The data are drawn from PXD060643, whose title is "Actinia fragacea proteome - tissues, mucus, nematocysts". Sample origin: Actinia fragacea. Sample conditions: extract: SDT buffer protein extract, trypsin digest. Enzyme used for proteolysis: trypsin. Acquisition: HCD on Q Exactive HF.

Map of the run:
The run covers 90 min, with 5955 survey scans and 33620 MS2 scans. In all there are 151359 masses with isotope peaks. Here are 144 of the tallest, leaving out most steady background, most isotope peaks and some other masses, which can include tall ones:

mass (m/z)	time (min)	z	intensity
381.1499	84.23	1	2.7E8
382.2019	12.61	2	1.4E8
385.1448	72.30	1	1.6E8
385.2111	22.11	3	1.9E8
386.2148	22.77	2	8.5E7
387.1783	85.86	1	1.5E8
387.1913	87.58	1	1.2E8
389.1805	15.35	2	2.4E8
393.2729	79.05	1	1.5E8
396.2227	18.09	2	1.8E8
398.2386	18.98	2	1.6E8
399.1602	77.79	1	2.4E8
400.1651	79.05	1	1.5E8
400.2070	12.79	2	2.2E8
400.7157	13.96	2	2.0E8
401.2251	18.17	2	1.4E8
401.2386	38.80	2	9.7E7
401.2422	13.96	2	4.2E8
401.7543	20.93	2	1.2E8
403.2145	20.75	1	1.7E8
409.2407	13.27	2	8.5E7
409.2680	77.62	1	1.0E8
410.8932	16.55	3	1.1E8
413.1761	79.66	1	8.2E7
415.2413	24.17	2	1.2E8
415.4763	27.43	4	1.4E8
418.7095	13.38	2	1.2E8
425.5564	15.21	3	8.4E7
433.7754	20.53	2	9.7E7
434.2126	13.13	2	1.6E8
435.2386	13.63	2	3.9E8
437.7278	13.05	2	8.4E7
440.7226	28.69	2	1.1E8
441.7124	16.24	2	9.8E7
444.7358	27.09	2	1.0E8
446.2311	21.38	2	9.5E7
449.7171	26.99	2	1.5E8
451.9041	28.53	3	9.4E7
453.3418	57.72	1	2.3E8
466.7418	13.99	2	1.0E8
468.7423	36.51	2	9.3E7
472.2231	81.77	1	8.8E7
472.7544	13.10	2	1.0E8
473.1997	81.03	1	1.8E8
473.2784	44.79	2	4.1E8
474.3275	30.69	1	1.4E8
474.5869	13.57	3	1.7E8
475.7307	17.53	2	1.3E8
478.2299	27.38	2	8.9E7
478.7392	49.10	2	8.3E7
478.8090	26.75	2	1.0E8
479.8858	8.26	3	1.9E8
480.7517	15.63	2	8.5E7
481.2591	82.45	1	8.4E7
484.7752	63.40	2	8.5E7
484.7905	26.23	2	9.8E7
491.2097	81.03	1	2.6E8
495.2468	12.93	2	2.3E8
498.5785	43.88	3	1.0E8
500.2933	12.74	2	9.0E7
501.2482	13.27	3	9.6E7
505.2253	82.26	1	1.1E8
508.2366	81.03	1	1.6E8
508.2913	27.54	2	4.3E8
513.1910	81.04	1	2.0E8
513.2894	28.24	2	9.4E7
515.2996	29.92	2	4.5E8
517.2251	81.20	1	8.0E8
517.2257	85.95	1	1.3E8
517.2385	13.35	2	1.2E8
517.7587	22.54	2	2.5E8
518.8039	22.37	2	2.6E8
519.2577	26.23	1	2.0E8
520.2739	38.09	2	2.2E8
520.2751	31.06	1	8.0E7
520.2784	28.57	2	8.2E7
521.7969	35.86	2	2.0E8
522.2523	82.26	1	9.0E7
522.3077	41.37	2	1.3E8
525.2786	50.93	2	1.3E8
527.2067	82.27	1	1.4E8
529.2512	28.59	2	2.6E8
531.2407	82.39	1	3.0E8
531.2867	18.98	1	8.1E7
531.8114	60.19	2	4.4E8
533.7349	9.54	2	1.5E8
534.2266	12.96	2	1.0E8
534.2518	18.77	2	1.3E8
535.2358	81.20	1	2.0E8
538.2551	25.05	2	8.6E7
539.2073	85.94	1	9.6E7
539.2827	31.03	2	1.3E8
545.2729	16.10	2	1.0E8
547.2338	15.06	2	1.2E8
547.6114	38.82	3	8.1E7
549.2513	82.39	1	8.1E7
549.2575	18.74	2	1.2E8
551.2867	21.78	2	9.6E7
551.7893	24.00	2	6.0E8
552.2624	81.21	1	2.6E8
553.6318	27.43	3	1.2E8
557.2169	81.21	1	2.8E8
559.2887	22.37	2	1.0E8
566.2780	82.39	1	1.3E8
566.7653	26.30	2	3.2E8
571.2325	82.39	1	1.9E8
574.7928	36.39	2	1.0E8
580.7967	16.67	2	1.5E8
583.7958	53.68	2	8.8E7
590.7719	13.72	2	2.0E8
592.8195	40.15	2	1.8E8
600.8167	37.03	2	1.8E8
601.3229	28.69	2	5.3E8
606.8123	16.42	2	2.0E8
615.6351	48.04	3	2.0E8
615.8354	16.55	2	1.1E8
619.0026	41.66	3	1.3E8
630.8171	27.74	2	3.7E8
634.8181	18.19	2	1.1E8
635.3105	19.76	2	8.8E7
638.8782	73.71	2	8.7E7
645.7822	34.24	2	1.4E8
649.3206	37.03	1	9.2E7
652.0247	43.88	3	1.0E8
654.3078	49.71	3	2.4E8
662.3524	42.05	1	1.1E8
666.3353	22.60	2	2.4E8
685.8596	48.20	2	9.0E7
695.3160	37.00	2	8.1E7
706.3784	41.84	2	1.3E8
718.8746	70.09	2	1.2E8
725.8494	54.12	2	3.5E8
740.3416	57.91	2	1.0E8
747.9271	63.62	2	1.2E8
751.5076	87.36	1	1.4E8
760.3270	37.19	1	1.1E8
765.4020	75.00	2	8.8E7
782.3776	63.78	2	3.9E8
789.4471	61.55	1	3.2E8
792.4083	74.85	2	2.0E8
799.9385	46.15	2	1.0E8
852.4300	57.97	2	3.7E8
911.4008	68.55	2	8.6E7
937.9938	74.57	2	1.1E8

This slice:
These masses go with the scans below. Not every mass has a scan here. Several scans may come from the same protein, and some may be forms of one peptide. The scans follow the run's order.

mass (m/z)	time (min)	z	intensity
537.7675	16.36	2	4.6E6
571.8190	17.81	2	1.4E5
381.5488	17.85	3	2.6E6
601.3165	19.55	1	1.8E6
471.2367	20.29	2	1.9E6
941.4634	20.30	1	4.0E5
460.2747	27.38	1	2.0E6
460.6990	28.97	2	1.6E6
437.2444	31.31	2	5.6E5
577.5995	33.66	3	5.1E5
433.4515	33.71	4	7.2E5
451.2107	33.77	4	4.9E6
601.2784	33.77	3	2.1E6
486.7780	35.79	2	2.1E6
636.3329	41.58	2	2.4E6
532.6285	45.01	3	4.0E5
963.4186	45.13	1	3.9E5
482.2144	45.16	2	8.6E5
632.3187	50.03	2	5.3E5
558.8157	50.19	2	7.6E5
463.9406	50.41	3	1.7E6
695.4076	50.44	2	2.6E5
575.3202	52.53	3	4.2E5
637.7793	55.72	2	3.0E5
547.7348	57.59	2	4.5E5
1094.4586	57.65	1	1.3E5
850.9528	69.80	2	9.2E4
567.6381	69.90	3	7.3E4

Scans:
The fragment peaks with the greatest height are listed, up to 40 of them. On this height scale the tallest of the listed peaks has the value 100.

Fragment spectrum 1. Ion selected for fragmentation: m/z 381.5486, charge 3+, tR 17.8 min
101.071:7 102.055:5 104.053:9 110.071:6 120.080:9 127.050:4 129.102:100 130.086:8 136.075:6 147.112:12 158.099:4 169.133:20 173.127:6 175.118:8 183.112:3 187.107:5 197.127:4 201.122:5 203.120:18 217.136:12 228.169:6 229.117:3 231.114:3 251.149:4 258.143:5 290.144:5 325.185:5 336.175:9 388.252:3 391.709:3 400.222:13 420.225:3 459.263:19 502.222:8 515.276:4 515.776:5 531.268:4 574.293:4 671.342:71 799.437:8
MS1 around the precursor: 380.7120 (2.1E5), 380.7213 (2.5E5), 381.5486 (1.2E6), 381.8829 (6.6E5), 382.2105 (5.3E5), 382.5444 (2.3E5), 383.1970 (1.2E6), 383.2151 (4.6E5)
Annotation:
mz,ion
671.342,y6+
459.263,y4+
400.222,y7++
217.136,a2+
336.175,y6++
104.053,imm. M
799.437,y7+
175.118,y1+
101.071,imm. Q
515.776,y9++ 13C
515.276,y9++
574.293,y5+
391.709,y7-NH3++
Likeliest peptide: IMVKPDGVQR (confidence 99%)
Source protein: Nucleoside diphosphate kinase (LOC116297553, A0A6P8IAB7, Actinia tenebrosa)

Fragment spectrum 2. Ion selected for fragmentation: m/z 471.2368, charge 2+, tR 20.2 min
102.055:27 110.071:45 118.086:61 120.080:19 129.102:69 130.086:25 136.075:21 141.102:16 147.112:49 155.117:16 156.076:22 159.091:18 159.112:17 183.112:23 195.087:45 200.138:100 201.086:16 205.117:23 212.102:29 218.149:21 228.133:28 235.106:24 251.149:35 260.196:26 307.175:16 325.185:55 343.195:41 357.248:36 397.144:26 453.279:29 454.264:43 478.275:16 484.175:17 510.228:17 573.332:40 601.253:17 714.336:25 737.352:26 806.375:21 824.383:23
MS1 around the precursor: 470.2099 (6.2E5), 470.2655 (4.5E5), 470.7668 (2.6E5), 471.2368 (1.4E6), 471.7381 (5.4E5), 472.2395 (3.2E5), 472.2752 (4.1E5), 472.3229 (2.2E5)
Annotation:
mz,ion
200.138,a2+
118.086,y1+
110.071,imm. H
228.133,b2+
737.352,b7+
397.144,int HGSD
714.336,y7+
205.117,y2+
824.383,b8+
806.375,b8-H2O+
601.253,y6+
478.275,b4+
Likeliest peptide: NIIHGSDSV (confidence 99%)
Source protein: Nucleoside diphosphate kinase (LOC116297553, A0A6P8IAB7, Actinia tenebrosa)

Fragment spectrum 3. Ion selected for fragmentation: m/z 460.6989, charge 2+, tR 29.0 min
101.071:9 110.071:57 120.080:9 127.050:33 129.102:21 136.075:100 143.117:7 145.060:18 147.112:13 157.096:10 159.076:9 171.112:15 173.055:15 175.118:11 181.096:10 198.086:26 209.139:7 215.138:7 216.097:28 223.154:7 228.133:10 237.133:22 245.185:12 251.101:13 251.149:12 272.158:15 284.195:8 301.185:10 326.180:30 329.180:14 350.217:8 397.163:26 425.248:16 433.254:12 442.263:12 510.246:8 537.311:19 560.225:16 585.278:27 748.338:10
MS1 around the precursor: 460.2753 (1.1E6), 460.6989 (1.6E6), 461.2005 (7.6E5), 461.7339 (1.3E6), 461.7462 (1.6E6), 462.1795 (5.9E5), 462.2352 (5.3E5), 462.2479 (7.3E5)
Annotation:
mz,ion
136.075,imm. Y
110.071,imm. H
326.180,y3+
585.278,y5+
397.163,int C[+57.0215]VH
145.060,a2+
425.248,y4+
560.225,int YC[+57.0215]VH
171.112,y2-H2O+
173.055,b2+
748.338,y6+
510.246,int C[+57.0215]VHI
350.217,int VHI
Likeliest peptide: GDYC[+57.0215]VHIG (confidence 98%)
Source protein: Nucleoside diphosphate kinase (LOC116297553, A0A6P8IAB7, Actinia tenebrosa)

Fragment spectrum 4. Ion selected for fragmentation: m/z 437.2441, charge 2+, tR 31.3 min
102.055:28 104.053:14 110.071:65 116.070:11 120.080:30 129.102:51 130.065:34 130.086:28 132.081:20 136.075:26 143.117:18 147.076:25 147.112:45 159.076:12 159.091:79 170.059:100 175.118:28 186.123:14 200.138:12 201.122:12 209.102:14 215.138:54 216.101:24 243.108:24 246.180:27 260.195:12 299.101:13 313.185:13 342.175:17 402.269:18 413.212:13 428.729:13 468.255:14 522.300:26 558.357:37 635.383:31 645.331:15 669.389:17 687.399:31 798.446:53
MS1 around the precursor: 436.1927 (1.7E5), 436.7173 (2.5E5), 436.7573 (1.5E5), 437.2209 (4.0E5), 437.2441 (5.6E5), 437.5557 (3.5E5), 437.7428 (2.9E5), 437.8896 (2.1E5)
Annotation:
mz,ion
159.091,imm. W
129.102,y1-H2O+
147.112,y1+
558.357,y6+
687.399,y7+
130.086,y1-NH3+
102.055,imm. E
246.180,y2+
402.269,y4+
669.389,y7-H2O+
313.185,int GVGV
428.729,parent-NH3++
Likeliest peptide: WEGVGVVK (confidence 99%)
Source protein: Nucleoside diphosphate kinase (LOC116297553, A0A6P8IAB7, Actinia tenebrosa)

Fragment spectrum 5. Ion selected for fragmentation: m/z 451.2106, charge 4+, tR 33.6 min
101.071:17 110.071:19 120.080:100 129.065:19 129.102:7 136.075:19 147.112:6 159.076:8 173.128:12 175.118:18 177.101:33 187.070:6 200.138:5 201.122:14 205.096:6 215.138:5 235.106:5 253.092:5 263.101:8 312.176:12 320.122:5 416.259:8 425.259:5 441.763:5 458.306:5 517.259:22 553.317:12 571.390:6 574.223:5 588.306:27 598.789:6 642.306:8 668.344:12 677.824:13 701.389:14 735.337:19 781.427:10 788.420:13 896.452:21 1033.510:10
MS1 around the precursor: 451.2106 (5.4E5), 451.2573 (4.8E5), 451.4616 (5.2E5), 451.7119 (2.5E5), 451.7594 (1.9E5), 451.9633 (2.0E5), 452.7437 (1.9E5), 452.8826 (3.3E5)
Annotation:
mz,ion
120.080,imm. F
177.101,int GF-CO
517.259,y8++
896.452,y7+
136.075,imm. Y
129.065,b2+
735.337,y12++
110.071,imm. H
175.118,y1+
101.071,a2+
677.824,y11++
668.344,y5+
312.176,y2+
553.317,y4+
1033.510,y8+
781.427,y6+
159.076,int AS
263.101,int FD
642.306,y10++
205.096,int GF
187.070,int DA
598.789,y9++
253.092,int HD
425.259,y3+
235.106,int FD-CO
320.122,int GFD
Likeliest peptide: AGGFDASYHDLDQIHR (confidence 99%)
Source protein: Carboxypeptidase B-like (LOC116306475, A0A6P8IYZ4, Actinia tenebrosa)

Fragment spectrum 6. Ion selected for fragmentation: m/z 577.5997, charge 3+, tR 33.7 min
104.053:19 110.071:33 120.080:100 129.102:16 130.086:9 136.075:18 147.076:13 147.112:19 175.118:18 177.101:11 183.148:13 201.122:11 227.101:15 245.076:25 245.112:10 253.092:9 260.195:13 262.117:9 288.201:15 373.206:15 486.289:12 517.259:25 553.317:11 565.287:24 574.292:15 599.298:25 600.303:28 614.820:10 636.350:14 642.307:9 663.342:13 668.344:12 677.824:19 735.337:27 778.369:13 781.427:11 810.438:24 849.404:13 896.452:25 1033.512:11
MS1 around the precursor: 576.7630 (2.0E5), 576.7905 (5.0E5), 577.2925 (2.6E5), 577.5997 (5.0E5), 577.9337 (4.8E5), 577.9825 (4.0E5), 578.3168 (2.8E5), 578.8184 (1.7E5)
Against scan 5, this peptide measures about 71.04 Da lighter. Shared peaks include scan 5's y5+, y6+, y7+, y8+, y8++, y10++, y11++ and y12++.
Annotation:
mz,ion
120.080,imm. F
110.071,imm. H
735.337,y12++
896.452,y7+
517.259,y8++
677.824,y11++
175.118,y1+
136.075,imm. Y
668.344,y5+
781.427,y6+
553.317,y4+
1033.512,y8+
253.092,int HD
642.307,y10++
262.117,b3+
Likeliest peptide: GGFDASYHDLDQIHR (confidence 99%)
Source protein: Carboxypeptidase B-like (LOC116306475, A0A6P8IYZ4, Actinia tenebrosa)

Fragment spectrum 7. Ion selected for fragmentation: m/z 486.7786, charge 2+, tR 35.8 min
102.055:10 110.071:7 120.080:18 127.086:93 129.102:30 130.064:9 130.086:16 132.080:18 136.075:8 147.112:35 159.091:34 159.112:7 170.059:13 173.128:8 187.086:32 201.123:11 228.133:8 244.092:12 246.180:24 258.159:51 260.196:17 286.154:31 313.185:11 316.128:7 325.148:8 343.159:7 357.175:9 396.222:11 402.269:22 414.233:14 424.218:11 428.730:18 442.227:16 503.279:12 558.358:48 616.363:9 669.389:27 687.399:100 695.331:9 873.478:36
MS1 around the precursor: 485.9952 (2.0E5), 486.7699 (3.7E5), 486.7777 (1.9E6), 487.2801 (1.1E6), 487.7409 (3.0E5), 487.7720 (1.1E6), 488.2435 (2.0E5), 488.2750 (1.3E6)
Against scan 4, the neutral mass is about 99.07 Da heavier. Recurring here: scan 4's y1+, y2+, y4+, y6+ and y7+.
Annotation:
mz,ion
687.399,y7+
258.159,a2+
558.358,y6+
873.478,y8+
147.112,y1+
159.091,imm. W
286.154,b2+
129.102,y1-H2O+
669.389,y7-H2O+
246.180,y2+
402.269,y4+
428.730,y8-NH3++
130.086,y1-NH3+
313.185,int GVGV
102.055,imm. E
343.159,int EGVG
316.128,int WE
Likeliest peptide: VWEGVGVVK (confidence 99%)
Source protein: Nucleoside diphosphate kinase (LOC116297553, A0A6P8IAB7, Actinia tenebrosa)

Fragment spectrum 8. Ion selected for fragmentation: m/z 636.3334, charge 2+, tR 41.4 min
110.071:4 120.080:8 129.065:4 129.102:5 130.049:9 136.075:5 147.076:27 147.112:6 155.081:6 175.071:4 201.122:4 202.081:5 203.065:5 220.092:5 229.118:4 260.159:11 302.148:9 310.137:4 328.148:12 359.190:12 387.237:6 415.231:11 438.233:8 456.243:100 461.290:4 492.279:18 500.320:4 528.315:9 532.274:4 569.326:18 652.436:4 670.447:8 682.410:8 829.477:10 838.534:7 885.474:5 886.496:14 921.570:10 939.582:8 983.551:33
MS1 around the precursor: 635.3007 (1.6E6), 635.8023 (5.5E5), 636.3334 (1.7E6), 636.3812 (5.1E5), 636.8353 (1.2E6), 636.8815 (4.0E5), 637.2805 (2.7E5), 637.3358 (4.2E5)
Annotation:
mz,ion
456.243,y4+
983.551,y9+
147.076,a2+
569.326,y5+
492.279,y9++
886.496,y8+
359.190,y3+
415.231,int PGFI
829.477,y7+
528.315,int PGFIL
302.148,int PGF
438.233,y4-H2O+
682.410,y6+
120.080,imm. F
155.081,int PG
147.112,y1+
202.081,int SN
129.102,y1-H2O+
175.071,b2+
310.137,int PPD
Likeliest peptide: SSNPGFILPPDK (confidence 99%)
Source protein: Carboxypeptidase B-like (LOC116306475, A0A6P8IYZ4, Actinia tenebrosa)

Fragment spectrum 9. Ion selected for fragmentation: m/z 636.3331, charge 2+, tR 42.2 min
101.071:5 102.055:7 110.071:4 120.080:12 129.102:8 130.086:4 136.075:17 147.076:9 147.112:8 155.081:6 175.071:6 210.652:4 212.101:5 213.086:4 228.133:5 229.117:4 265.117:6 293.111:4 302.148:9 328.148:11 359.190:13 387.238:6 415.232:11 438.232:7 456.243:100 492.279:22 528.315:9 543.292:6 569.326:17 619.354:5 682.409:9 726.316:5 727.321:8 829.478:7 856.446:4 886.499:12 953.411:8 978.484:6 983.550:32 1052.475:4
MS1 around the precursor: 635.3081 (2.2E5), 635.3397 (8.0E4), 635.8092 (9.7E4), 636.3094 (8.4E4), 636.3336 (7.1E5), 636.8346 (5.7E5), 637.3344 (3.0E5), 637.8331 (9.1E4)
Same precursor as scan 8. Recurring here: scan 8's y3+, y4+, y5+, y6+, y7+, y8+, y9+ and y9++.
Annotation:
mz,ion
456.243,y4+
983.550,y9+
492.279,y9++
569.326,y5+
359.190,y3+
120.080,imm. F
886.499,y8+
415.232,int PGFI
528.315,int PGFIL
147.076,a2+
302.148,int PGF
682.409,y6+
147.112,y1+
129.102,y1-H2O+
438.232,y4-H2O+
829.478,y7+
155.081,int PG
175.071,b2+
212.101,int NP
130.086,y1-NH3+
213.086,int PD
Likeliest peptide: SSNPGFILPPDK (confidence 99%)
Source protein: Carboxypeptidase B-like (LOC116306475, A0A6P8IYZ4, Actinia tenebrosa)

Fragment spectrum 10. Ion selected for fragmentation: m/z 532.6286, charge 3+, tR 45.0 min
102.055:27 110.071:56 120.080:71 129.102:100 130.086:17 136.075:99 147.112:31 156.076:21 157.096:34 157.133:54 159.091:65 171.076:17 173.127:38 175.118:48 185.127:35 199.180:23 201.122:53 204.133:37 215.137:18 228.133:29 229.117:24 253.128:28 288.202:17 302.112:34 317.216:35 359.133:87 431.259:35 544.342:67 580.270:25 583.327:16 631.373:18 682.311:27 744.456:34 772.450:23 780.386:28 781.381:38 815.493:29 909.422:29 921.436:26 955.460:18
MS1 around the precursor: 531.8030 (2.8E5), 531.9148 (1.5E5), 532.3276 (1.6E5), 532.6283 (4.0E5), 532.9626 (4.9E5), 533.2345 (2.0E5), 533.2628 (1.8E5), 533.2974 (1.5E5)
Annotation:
mz,ion
129.102,y1-H2O+
544.342,y5+
110.071,imm. H
157.133,a2+
781.381,b8+
204.133,y2+
431.259,y4+
317.216,y3+
185.127,b2+
744.456,y7+
147.112,y1+
815.493,y8+
682.311,b7+
921.436,b10-H2O+
130.086,y1-NH3+
Likeliest peptide: LASAHSDVASIINLGK (confidence 99%)
Source protein: Carboxypeptidase B-like (LOC116306475, A0A6P8IYZ4, Actinia tenebrosa)

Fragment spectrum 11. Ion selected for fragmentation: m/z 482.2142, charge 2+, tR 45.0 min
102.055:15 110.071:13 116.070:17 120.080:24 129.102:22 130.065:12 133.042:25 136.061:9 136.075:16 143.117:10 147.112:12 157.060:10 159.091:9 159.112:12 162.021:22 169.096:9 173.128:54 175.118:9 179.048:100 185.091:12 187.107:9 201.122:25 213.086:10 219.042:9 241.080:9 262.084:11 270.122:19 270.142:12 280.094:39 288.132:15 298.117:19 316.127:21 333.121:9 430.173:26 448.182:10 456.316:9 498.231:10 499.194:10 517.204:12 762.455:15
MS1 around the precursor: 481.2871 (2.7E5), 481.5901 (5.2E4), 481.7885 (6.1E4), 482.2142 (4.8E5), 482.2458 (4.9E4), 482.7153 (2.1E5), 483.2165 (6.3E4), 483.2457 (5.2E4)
Annotation:
mz,ion
179.048,y1+
173.128,int IS-CO
280.094,y2+
430.173,y4-H2O+
201.122,int IS
133.042,imm. C(cam)
316.127,b2+
298.117,b2-H2O+
102.055,a1+
288.132,a2+
185.091,int SP
517.204,y5-H2O+
262.084,y2-H2O+
448.182,y4+
498.231,b4-H2O+
333.121,y3-H2O+
159.091,imm. W
169.096,int PA
Likeliest peptide: EWISPATC[+57.0215] (confidence 98%)
Source protein: Carboxypeptidase B-like (LOC116306475, A0A6P8IYZ4, Actinia tenebrosa)

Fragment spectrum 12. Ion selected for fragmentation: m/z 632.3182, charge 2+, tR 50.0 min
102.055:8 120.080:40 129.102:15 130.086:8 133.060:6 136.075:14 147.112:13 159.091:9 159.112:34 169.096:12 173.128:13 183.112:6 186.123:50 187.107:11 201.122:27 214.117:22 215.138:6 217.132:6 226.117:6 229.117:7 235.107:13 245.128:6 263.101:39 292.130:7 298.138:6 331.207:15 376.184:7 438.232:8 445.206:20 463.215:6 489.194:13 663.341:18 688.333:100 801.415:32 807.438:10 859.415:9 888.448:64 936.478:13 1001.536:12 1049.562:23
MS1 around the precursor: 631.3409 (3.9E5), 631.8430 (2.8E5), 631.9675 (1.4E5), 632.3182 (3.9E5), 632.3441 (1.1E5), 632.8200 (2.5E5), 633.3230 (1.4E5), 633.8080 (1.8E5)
Annotation:
mz,ion
688.333,y7+
888.448,y9+
120.080,imm. F
263.101,b2+
801.415,y8+
201.122,int IS
445.206,b4-H2O+
331.207,y3+
173.128,int IS-CO
235.107,a2+
1001.536,y10+
229.117,int DI
376.184,b3+
183.112,int IS-H2O
463.215,b4+
Likeliest peptide: FDISIGGQDVGR (confidence 90%)
Source protein: Peptidyl-prolyl cis-trans isomerase (LOC116290893, A0A6P8HFX2, Actinia tenebrosa)

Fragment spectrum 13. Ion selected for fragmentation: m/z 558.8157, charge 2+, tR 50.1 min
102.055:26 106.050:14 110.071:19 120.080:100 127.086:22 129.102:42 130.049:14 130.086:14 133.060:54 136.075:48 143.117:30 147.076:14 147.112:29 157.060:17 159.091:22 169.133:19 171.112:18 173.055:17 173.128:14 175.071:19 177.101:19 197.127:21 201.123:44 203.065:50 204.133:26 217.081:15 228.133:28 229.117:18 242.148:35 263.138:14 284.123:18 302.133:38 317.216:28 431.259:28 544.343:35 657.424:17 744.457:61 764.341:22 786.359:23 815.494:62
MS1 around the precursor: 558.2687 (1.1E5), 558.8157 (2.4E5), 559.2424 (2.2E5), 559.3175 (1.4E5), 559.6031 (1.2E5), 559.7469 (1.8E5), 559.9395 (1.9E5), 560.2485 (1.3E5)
Compared with scan 10, the neutral mass is about 479.25 Da lighter. Shared peaks include that scan's y1+, y2+, y3+, y4+, y5+, y7+ and y8+. Moved by the same mass: scan 10's b7+ to 203.065 (b2+ here), b8+ to 302.133 (b3+ here).
Annotation:
mz,ion
815.494,y8+
744.457,y7+
203.065,b2+
129.102,y1-H2O+
302.133,b3+
544.343,y5+
147.112,y1+
317.216,y3+
431.259,y4+
204.133,y2+
175.071,a2+
284.123,b3-H2O+
657.424,y6+
130.086,y1-NH3+
Likeliest peptide: SDVASIINLGK (confidence 99%)
Source protein: Carboxypeptidase B-like (LOC116306475, A0A6P8IYZ4, Actinia tenebrosa)

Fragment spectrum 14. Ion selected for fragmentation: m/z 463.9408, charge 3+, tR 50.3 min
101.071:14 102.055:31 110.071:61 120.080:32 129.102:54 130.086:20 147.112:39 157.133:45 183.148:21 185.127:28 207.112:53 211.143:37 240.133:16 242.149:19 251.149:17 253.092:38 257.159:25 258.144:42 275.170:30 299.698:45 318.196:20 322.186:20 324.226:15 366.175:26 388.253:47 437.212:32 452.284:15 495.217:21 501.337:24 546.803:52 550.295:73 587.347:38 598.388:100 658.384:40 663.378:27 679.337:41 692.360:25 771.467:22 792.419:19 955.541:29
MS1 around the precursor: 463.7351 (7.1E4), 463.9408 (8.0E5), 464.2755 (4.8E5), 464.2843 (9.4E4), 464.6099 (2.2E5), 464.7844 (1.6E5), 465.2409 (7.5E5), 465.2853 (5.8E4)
Annotation:
mz,ion
598.388,y5+
550.295,b5+
110.071,imm. H
129.102,y1-H2O+
546.803,y9++
388.253,y3+
299.698,y5++
157.133,a2+
258.144,y2-NH3+
147.112,y1+
253.092,int HD
211.143,int PL
437.212,int AIHD
102.055,imm. E
275.170,y2+
955.541,y8+
185.127,b2+
663.378,b6+
366.175,int IHD
257.159,y2-H2O+
501.337,y4+
495.217,int HDLE
183.148,int PL-CO
130.086,y1-NH3+
322.186,int AIH
792.419,b7+
242.149,int LQ
251.149,int IH
324.226,int PLL
452.284,int PLLQ
101.071,imm. Q
Likeliest peptide: IAIHDLEPLLQK (confidence 99%)
Source protein: Carboxypeptidase B-like (LOC116306475, A0A6P8IYZ4, Actinia tenebrosa)

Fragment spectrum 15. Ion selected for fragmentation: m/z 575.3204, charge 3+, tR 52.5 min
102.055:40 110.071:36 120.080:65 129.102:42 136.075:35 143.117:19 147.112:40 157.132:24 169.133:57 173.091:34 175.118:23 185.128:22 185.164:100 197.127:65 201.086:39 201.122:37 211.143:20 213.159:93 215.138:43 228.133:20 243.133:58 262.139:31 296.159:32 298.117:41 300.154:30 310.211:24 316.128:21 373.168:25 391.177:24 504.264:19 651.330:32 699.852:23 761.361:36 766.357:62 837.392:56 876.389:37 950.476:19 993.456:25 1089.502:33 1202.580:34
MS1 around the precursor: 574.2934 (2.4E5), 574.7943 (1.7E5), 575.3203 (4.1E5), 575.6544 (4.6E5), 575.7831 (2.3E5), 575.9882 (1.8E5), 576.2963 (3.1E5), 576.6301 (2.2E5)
Annotation:
mz,ion
185.164,a2+
213.159,b2+
876.389,y7+
110.071,imm. H
761.361,y6+
136.075,imm. Y
1202.580,y10+
1089.502,y9+
651.330,y11++
262.139,y4-H2O++
310.211,int LPV
175.118,y1+
699.852,y12++
Likeliest peptide: VILPVLNVDGYQHTR (confidence 99%)
Source protein: Carboxypeptidase B-like (LOC116306475, A0A6P8IYZ4, Actinia tenebrosa)

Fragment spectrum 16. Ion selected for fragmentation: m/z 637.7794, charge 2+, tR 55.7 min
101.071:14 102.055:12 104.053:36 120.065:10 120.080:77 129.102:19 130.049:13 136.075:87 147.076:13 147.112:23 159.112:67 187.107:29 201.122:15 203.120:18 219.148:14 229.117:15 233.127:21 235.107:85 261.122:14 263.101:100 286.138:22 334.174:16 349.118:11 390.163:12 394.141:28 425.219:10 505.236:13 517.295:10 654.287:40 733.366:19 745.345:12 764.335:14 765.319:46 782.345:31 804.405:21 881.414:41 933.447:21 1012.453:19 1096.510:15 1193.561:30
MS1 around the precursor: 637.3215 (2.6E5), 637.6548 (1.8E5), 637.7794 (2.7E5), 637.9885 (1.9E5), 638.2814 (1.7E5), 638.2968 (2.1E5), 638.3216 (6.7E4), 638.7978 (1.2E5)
Annotation:
mz,ion
263.101,b2+
235.107,a2+
120.080,imm. F
765.319,y7-NH3+
881.414,y8+
654.287,y6+
104.053,imm. M
782.345,y7+
394.141,b3+
147.112,y1+
1012.453,y9+
129.102,y1-H2O+
764.335,y7-H2O+
101.071,imm. Q
261.122,y2-NH3+
425.219,y3+
Likeliest peptide: DFMVQGGDFMK (confidence 99%)
Source protein: Peptidyl-prolyl cis-trans isomerase (LOC116290893, A0A6P8HFX2, Actinia tenebrosa)

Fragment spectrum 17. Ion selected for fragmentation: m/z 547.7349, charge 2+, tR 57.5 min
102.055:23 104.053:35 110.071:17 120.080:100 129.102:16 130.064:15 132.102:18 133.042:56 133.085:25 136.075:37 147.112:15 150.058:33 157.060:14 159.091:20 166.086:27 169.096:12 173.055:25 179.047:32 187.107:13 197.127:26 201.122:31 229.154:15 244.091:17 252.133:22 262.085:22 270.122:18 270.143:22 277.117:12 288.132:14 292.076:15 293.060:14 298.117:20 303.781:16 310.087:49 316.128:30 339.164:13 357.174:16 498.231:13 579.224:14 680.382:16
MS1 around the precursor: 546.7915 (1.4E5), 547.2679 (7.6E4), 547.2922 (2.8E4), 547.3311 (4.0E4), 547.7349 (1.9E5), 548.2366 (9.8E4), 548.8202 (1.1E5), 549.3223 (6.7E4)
Compared with scan 11, this peptide measures about 131.04 Da heavier. The peaks in common include scan 11's b2+. Shifted by that mass: scan 11's y1+ to 310.087 (y2+ here), y4+ to 579.224 (y5+ here).
Annotation:
mz,ion
133.042,imm. C(cam)
310.087,y2+
104.053,imm. M
150.058,y1+
316.128,b2+
102.055,a1+
252.133,int PAT-H2O
270.143,int PAT
298.117,b2-H2O+
159.091,imm. W
357.174,int SPAT
292.076,y2-H2O+
579.224,y5+
288.132,a2+
498.231,b4-H2O+
Likeliest peptide: EWISPATC[+57.0215]M (confidence 99%)
Source protein: Carboxypeptidase B-like (LOC116306475, A0A6P8IYZ4, Actinia tenebrosa)

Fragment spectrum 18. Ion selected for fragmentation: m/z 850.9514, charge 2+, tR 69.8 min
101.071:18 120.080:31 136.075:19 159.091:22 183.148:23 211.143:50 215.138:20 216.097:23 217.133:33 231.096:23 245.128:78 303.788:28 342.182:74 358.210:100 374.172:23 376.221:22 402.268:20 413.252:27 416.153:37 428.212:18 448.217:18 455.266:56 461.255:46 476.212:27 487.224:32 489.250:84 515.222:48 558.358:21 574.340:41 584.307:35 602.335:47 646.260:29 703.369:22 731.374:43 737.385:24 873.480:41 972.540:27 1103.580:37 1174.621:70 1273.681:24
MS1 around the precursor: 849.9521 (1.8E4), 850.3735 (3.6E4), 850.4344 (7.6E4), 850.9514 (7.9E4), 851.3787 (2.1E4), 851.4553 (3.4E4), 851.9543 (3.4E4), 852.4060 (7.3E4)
Against scan 7, this peptide measures about 728.35 Da heavier. Shared peaks include that scan's y4+, y6+ and y8+.
Annotation:
mz,ion
1174.621,y11+
873.480,y8+
1103.580,y10+
972.540,y9+
1273.681,y12+
159.091,imm. W
558.358,y6+
402.268,y4+
428.212,b5+
Likeliest peptide: SSGPVVAMVWEGVGVVK (confidence 90%)
Source protein: Nucleoside diphosphate kinase (LOC116297553, A0A6P8IAB7, Actinia tenebrosa)

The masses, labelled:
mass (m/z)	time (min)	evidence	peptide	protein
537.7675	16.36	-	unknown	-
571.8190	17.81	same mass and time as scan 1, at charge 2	IMVKPDGVQR	Nucleoside diphosphate kinase (A0A6P8IAB7)
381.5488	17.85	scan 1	IMVKPDGVQR	Nucleoside diphosphate kinase (A0A6P8IAB7)
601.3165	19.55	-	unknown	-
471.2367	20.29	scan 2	NIIHGSDSV	Nucleoside diphosphate kinase (A0A6P8IAB7)
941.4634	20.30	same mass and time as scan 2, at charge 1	NIIHGSDSV	Nucleoside diphosphate kinase (A0A6P8IAB7)
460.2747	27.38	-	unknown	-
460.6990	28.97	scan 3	GDYC[+57.0215]VHIG	Nucleoside diphosphate kinase (A0A6P8IAB7)
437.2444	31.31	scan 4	WEGVGVVK	Nucleoside diphosphate kinase (A0A6P8IAB7)
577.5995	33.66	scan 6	GGFDASYHDLDQIHR	Carboxypeptidase B-like (A0A6P8IYZ4)
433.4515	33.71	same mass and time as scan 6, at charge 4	GGFDASYHDLDQIHR	Carboxypeptidase B-like (A0A6P8IYZ4)
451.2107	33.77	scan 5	AGGFDASYHDLDQIHR	Carboxypeptidase B-like (A0A6P8IYZ4)
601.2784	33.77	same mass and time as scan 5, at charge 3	AGGFDASYHDLDQIHR	Carboxypeptidase B-like (A0A6P8IYZ4)
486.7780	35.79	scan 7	VWEGVGVVK	Nucleoside diphosphate kinase (A0A6P8IAB7)
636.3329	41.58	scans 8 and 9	SSNPGFILPPDK	Carboxypeptidase B-like (A0A6P8IYZ4)
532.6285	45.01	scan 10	LASAHSDVASIINLGK	Carboxypeptidase B-like (A0A6P8IYZ4)
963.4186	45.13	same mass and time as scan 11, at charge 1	EWISPATC[+57.0215]	Carboxypeptidase B-like (A0A6P8IYZ4)
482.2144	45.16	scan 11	EWISPATC[+57.0215]	Carboxypeptidase B-like (A0A6P8IYZ4)
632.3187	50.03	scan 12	FDISIGGQDVGR	Peptidyl-prolyl cis-trans isomerase (A0A6P8HFX2)
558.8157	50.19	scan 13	SDVASIINLGK	Carboxypeptidase B-like (A0A6P8IYZ4)
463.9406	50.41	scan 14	IAIHDLEPLLQK	Carboxypeptidase B-like (A0A6P8IYZ4)
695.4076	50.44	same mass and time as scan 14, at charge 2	IAIHDLEPLLQK	Carboxypeptidase B-like (A0A6P8IYZ4)
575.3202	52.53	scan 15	VILPVLNVDGYQHTR	Carboxypeptidase B-like (A0A6P8IYZ4)
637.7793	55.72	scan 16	DFMVQGGDFMK	Peptidyl-prolyl cis-trans isomerase (A0A6P8HFX2)
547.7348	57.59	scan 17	EWISPATC[+57.0215]M	Carboxypeptidase B-like (A0A6P8IYZ4)
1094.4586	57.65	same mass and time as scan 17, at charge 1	EWISPATC[+57.0215]M	Carboxypeptidase B-like (A0A6P8IYZ4)
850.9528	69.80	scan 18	SSGPVVAMVWEGVGVVK	Nucleoside diphosphate kinase (A0A6P8IAB7)
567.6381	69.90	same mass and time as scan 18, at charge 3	SSGPVVAMVWEGVGVVK	Nucleoside diphosphate kinase (A0A6P8IAB7)

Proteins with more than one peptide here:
- Scans 1, 2, 3, 4, 7 and 18: 6 peptides of Nucleoside diphosphate kinase (LOC116297553, A0A6P8IAB7, Actinia tenebrosa). These scans cover residues 90-99, 150-166, 187-194 and 310-318 of its 347 residues.
- Scans 5, 6, 8, 9, 10, 11, 13, 14, 15 and 17: 9 peptides of Carboxypeptidase B-like (LOC116306475, A0A6P8IYZ4, Actinia tenebrosa). These scans cover residues 91-102, 109-124, 129-144, 176-184, 210-224 and 379-390 of its 410 residues.
- Scans 12 and 16: 2 peptides of Peptidyl-prolyl cis-trans isomerase (LOC116290893, A0A6P8HFX2, Actinia tenebrosa). These scans cover residues 17-28 and 73-83 of its 180 residues.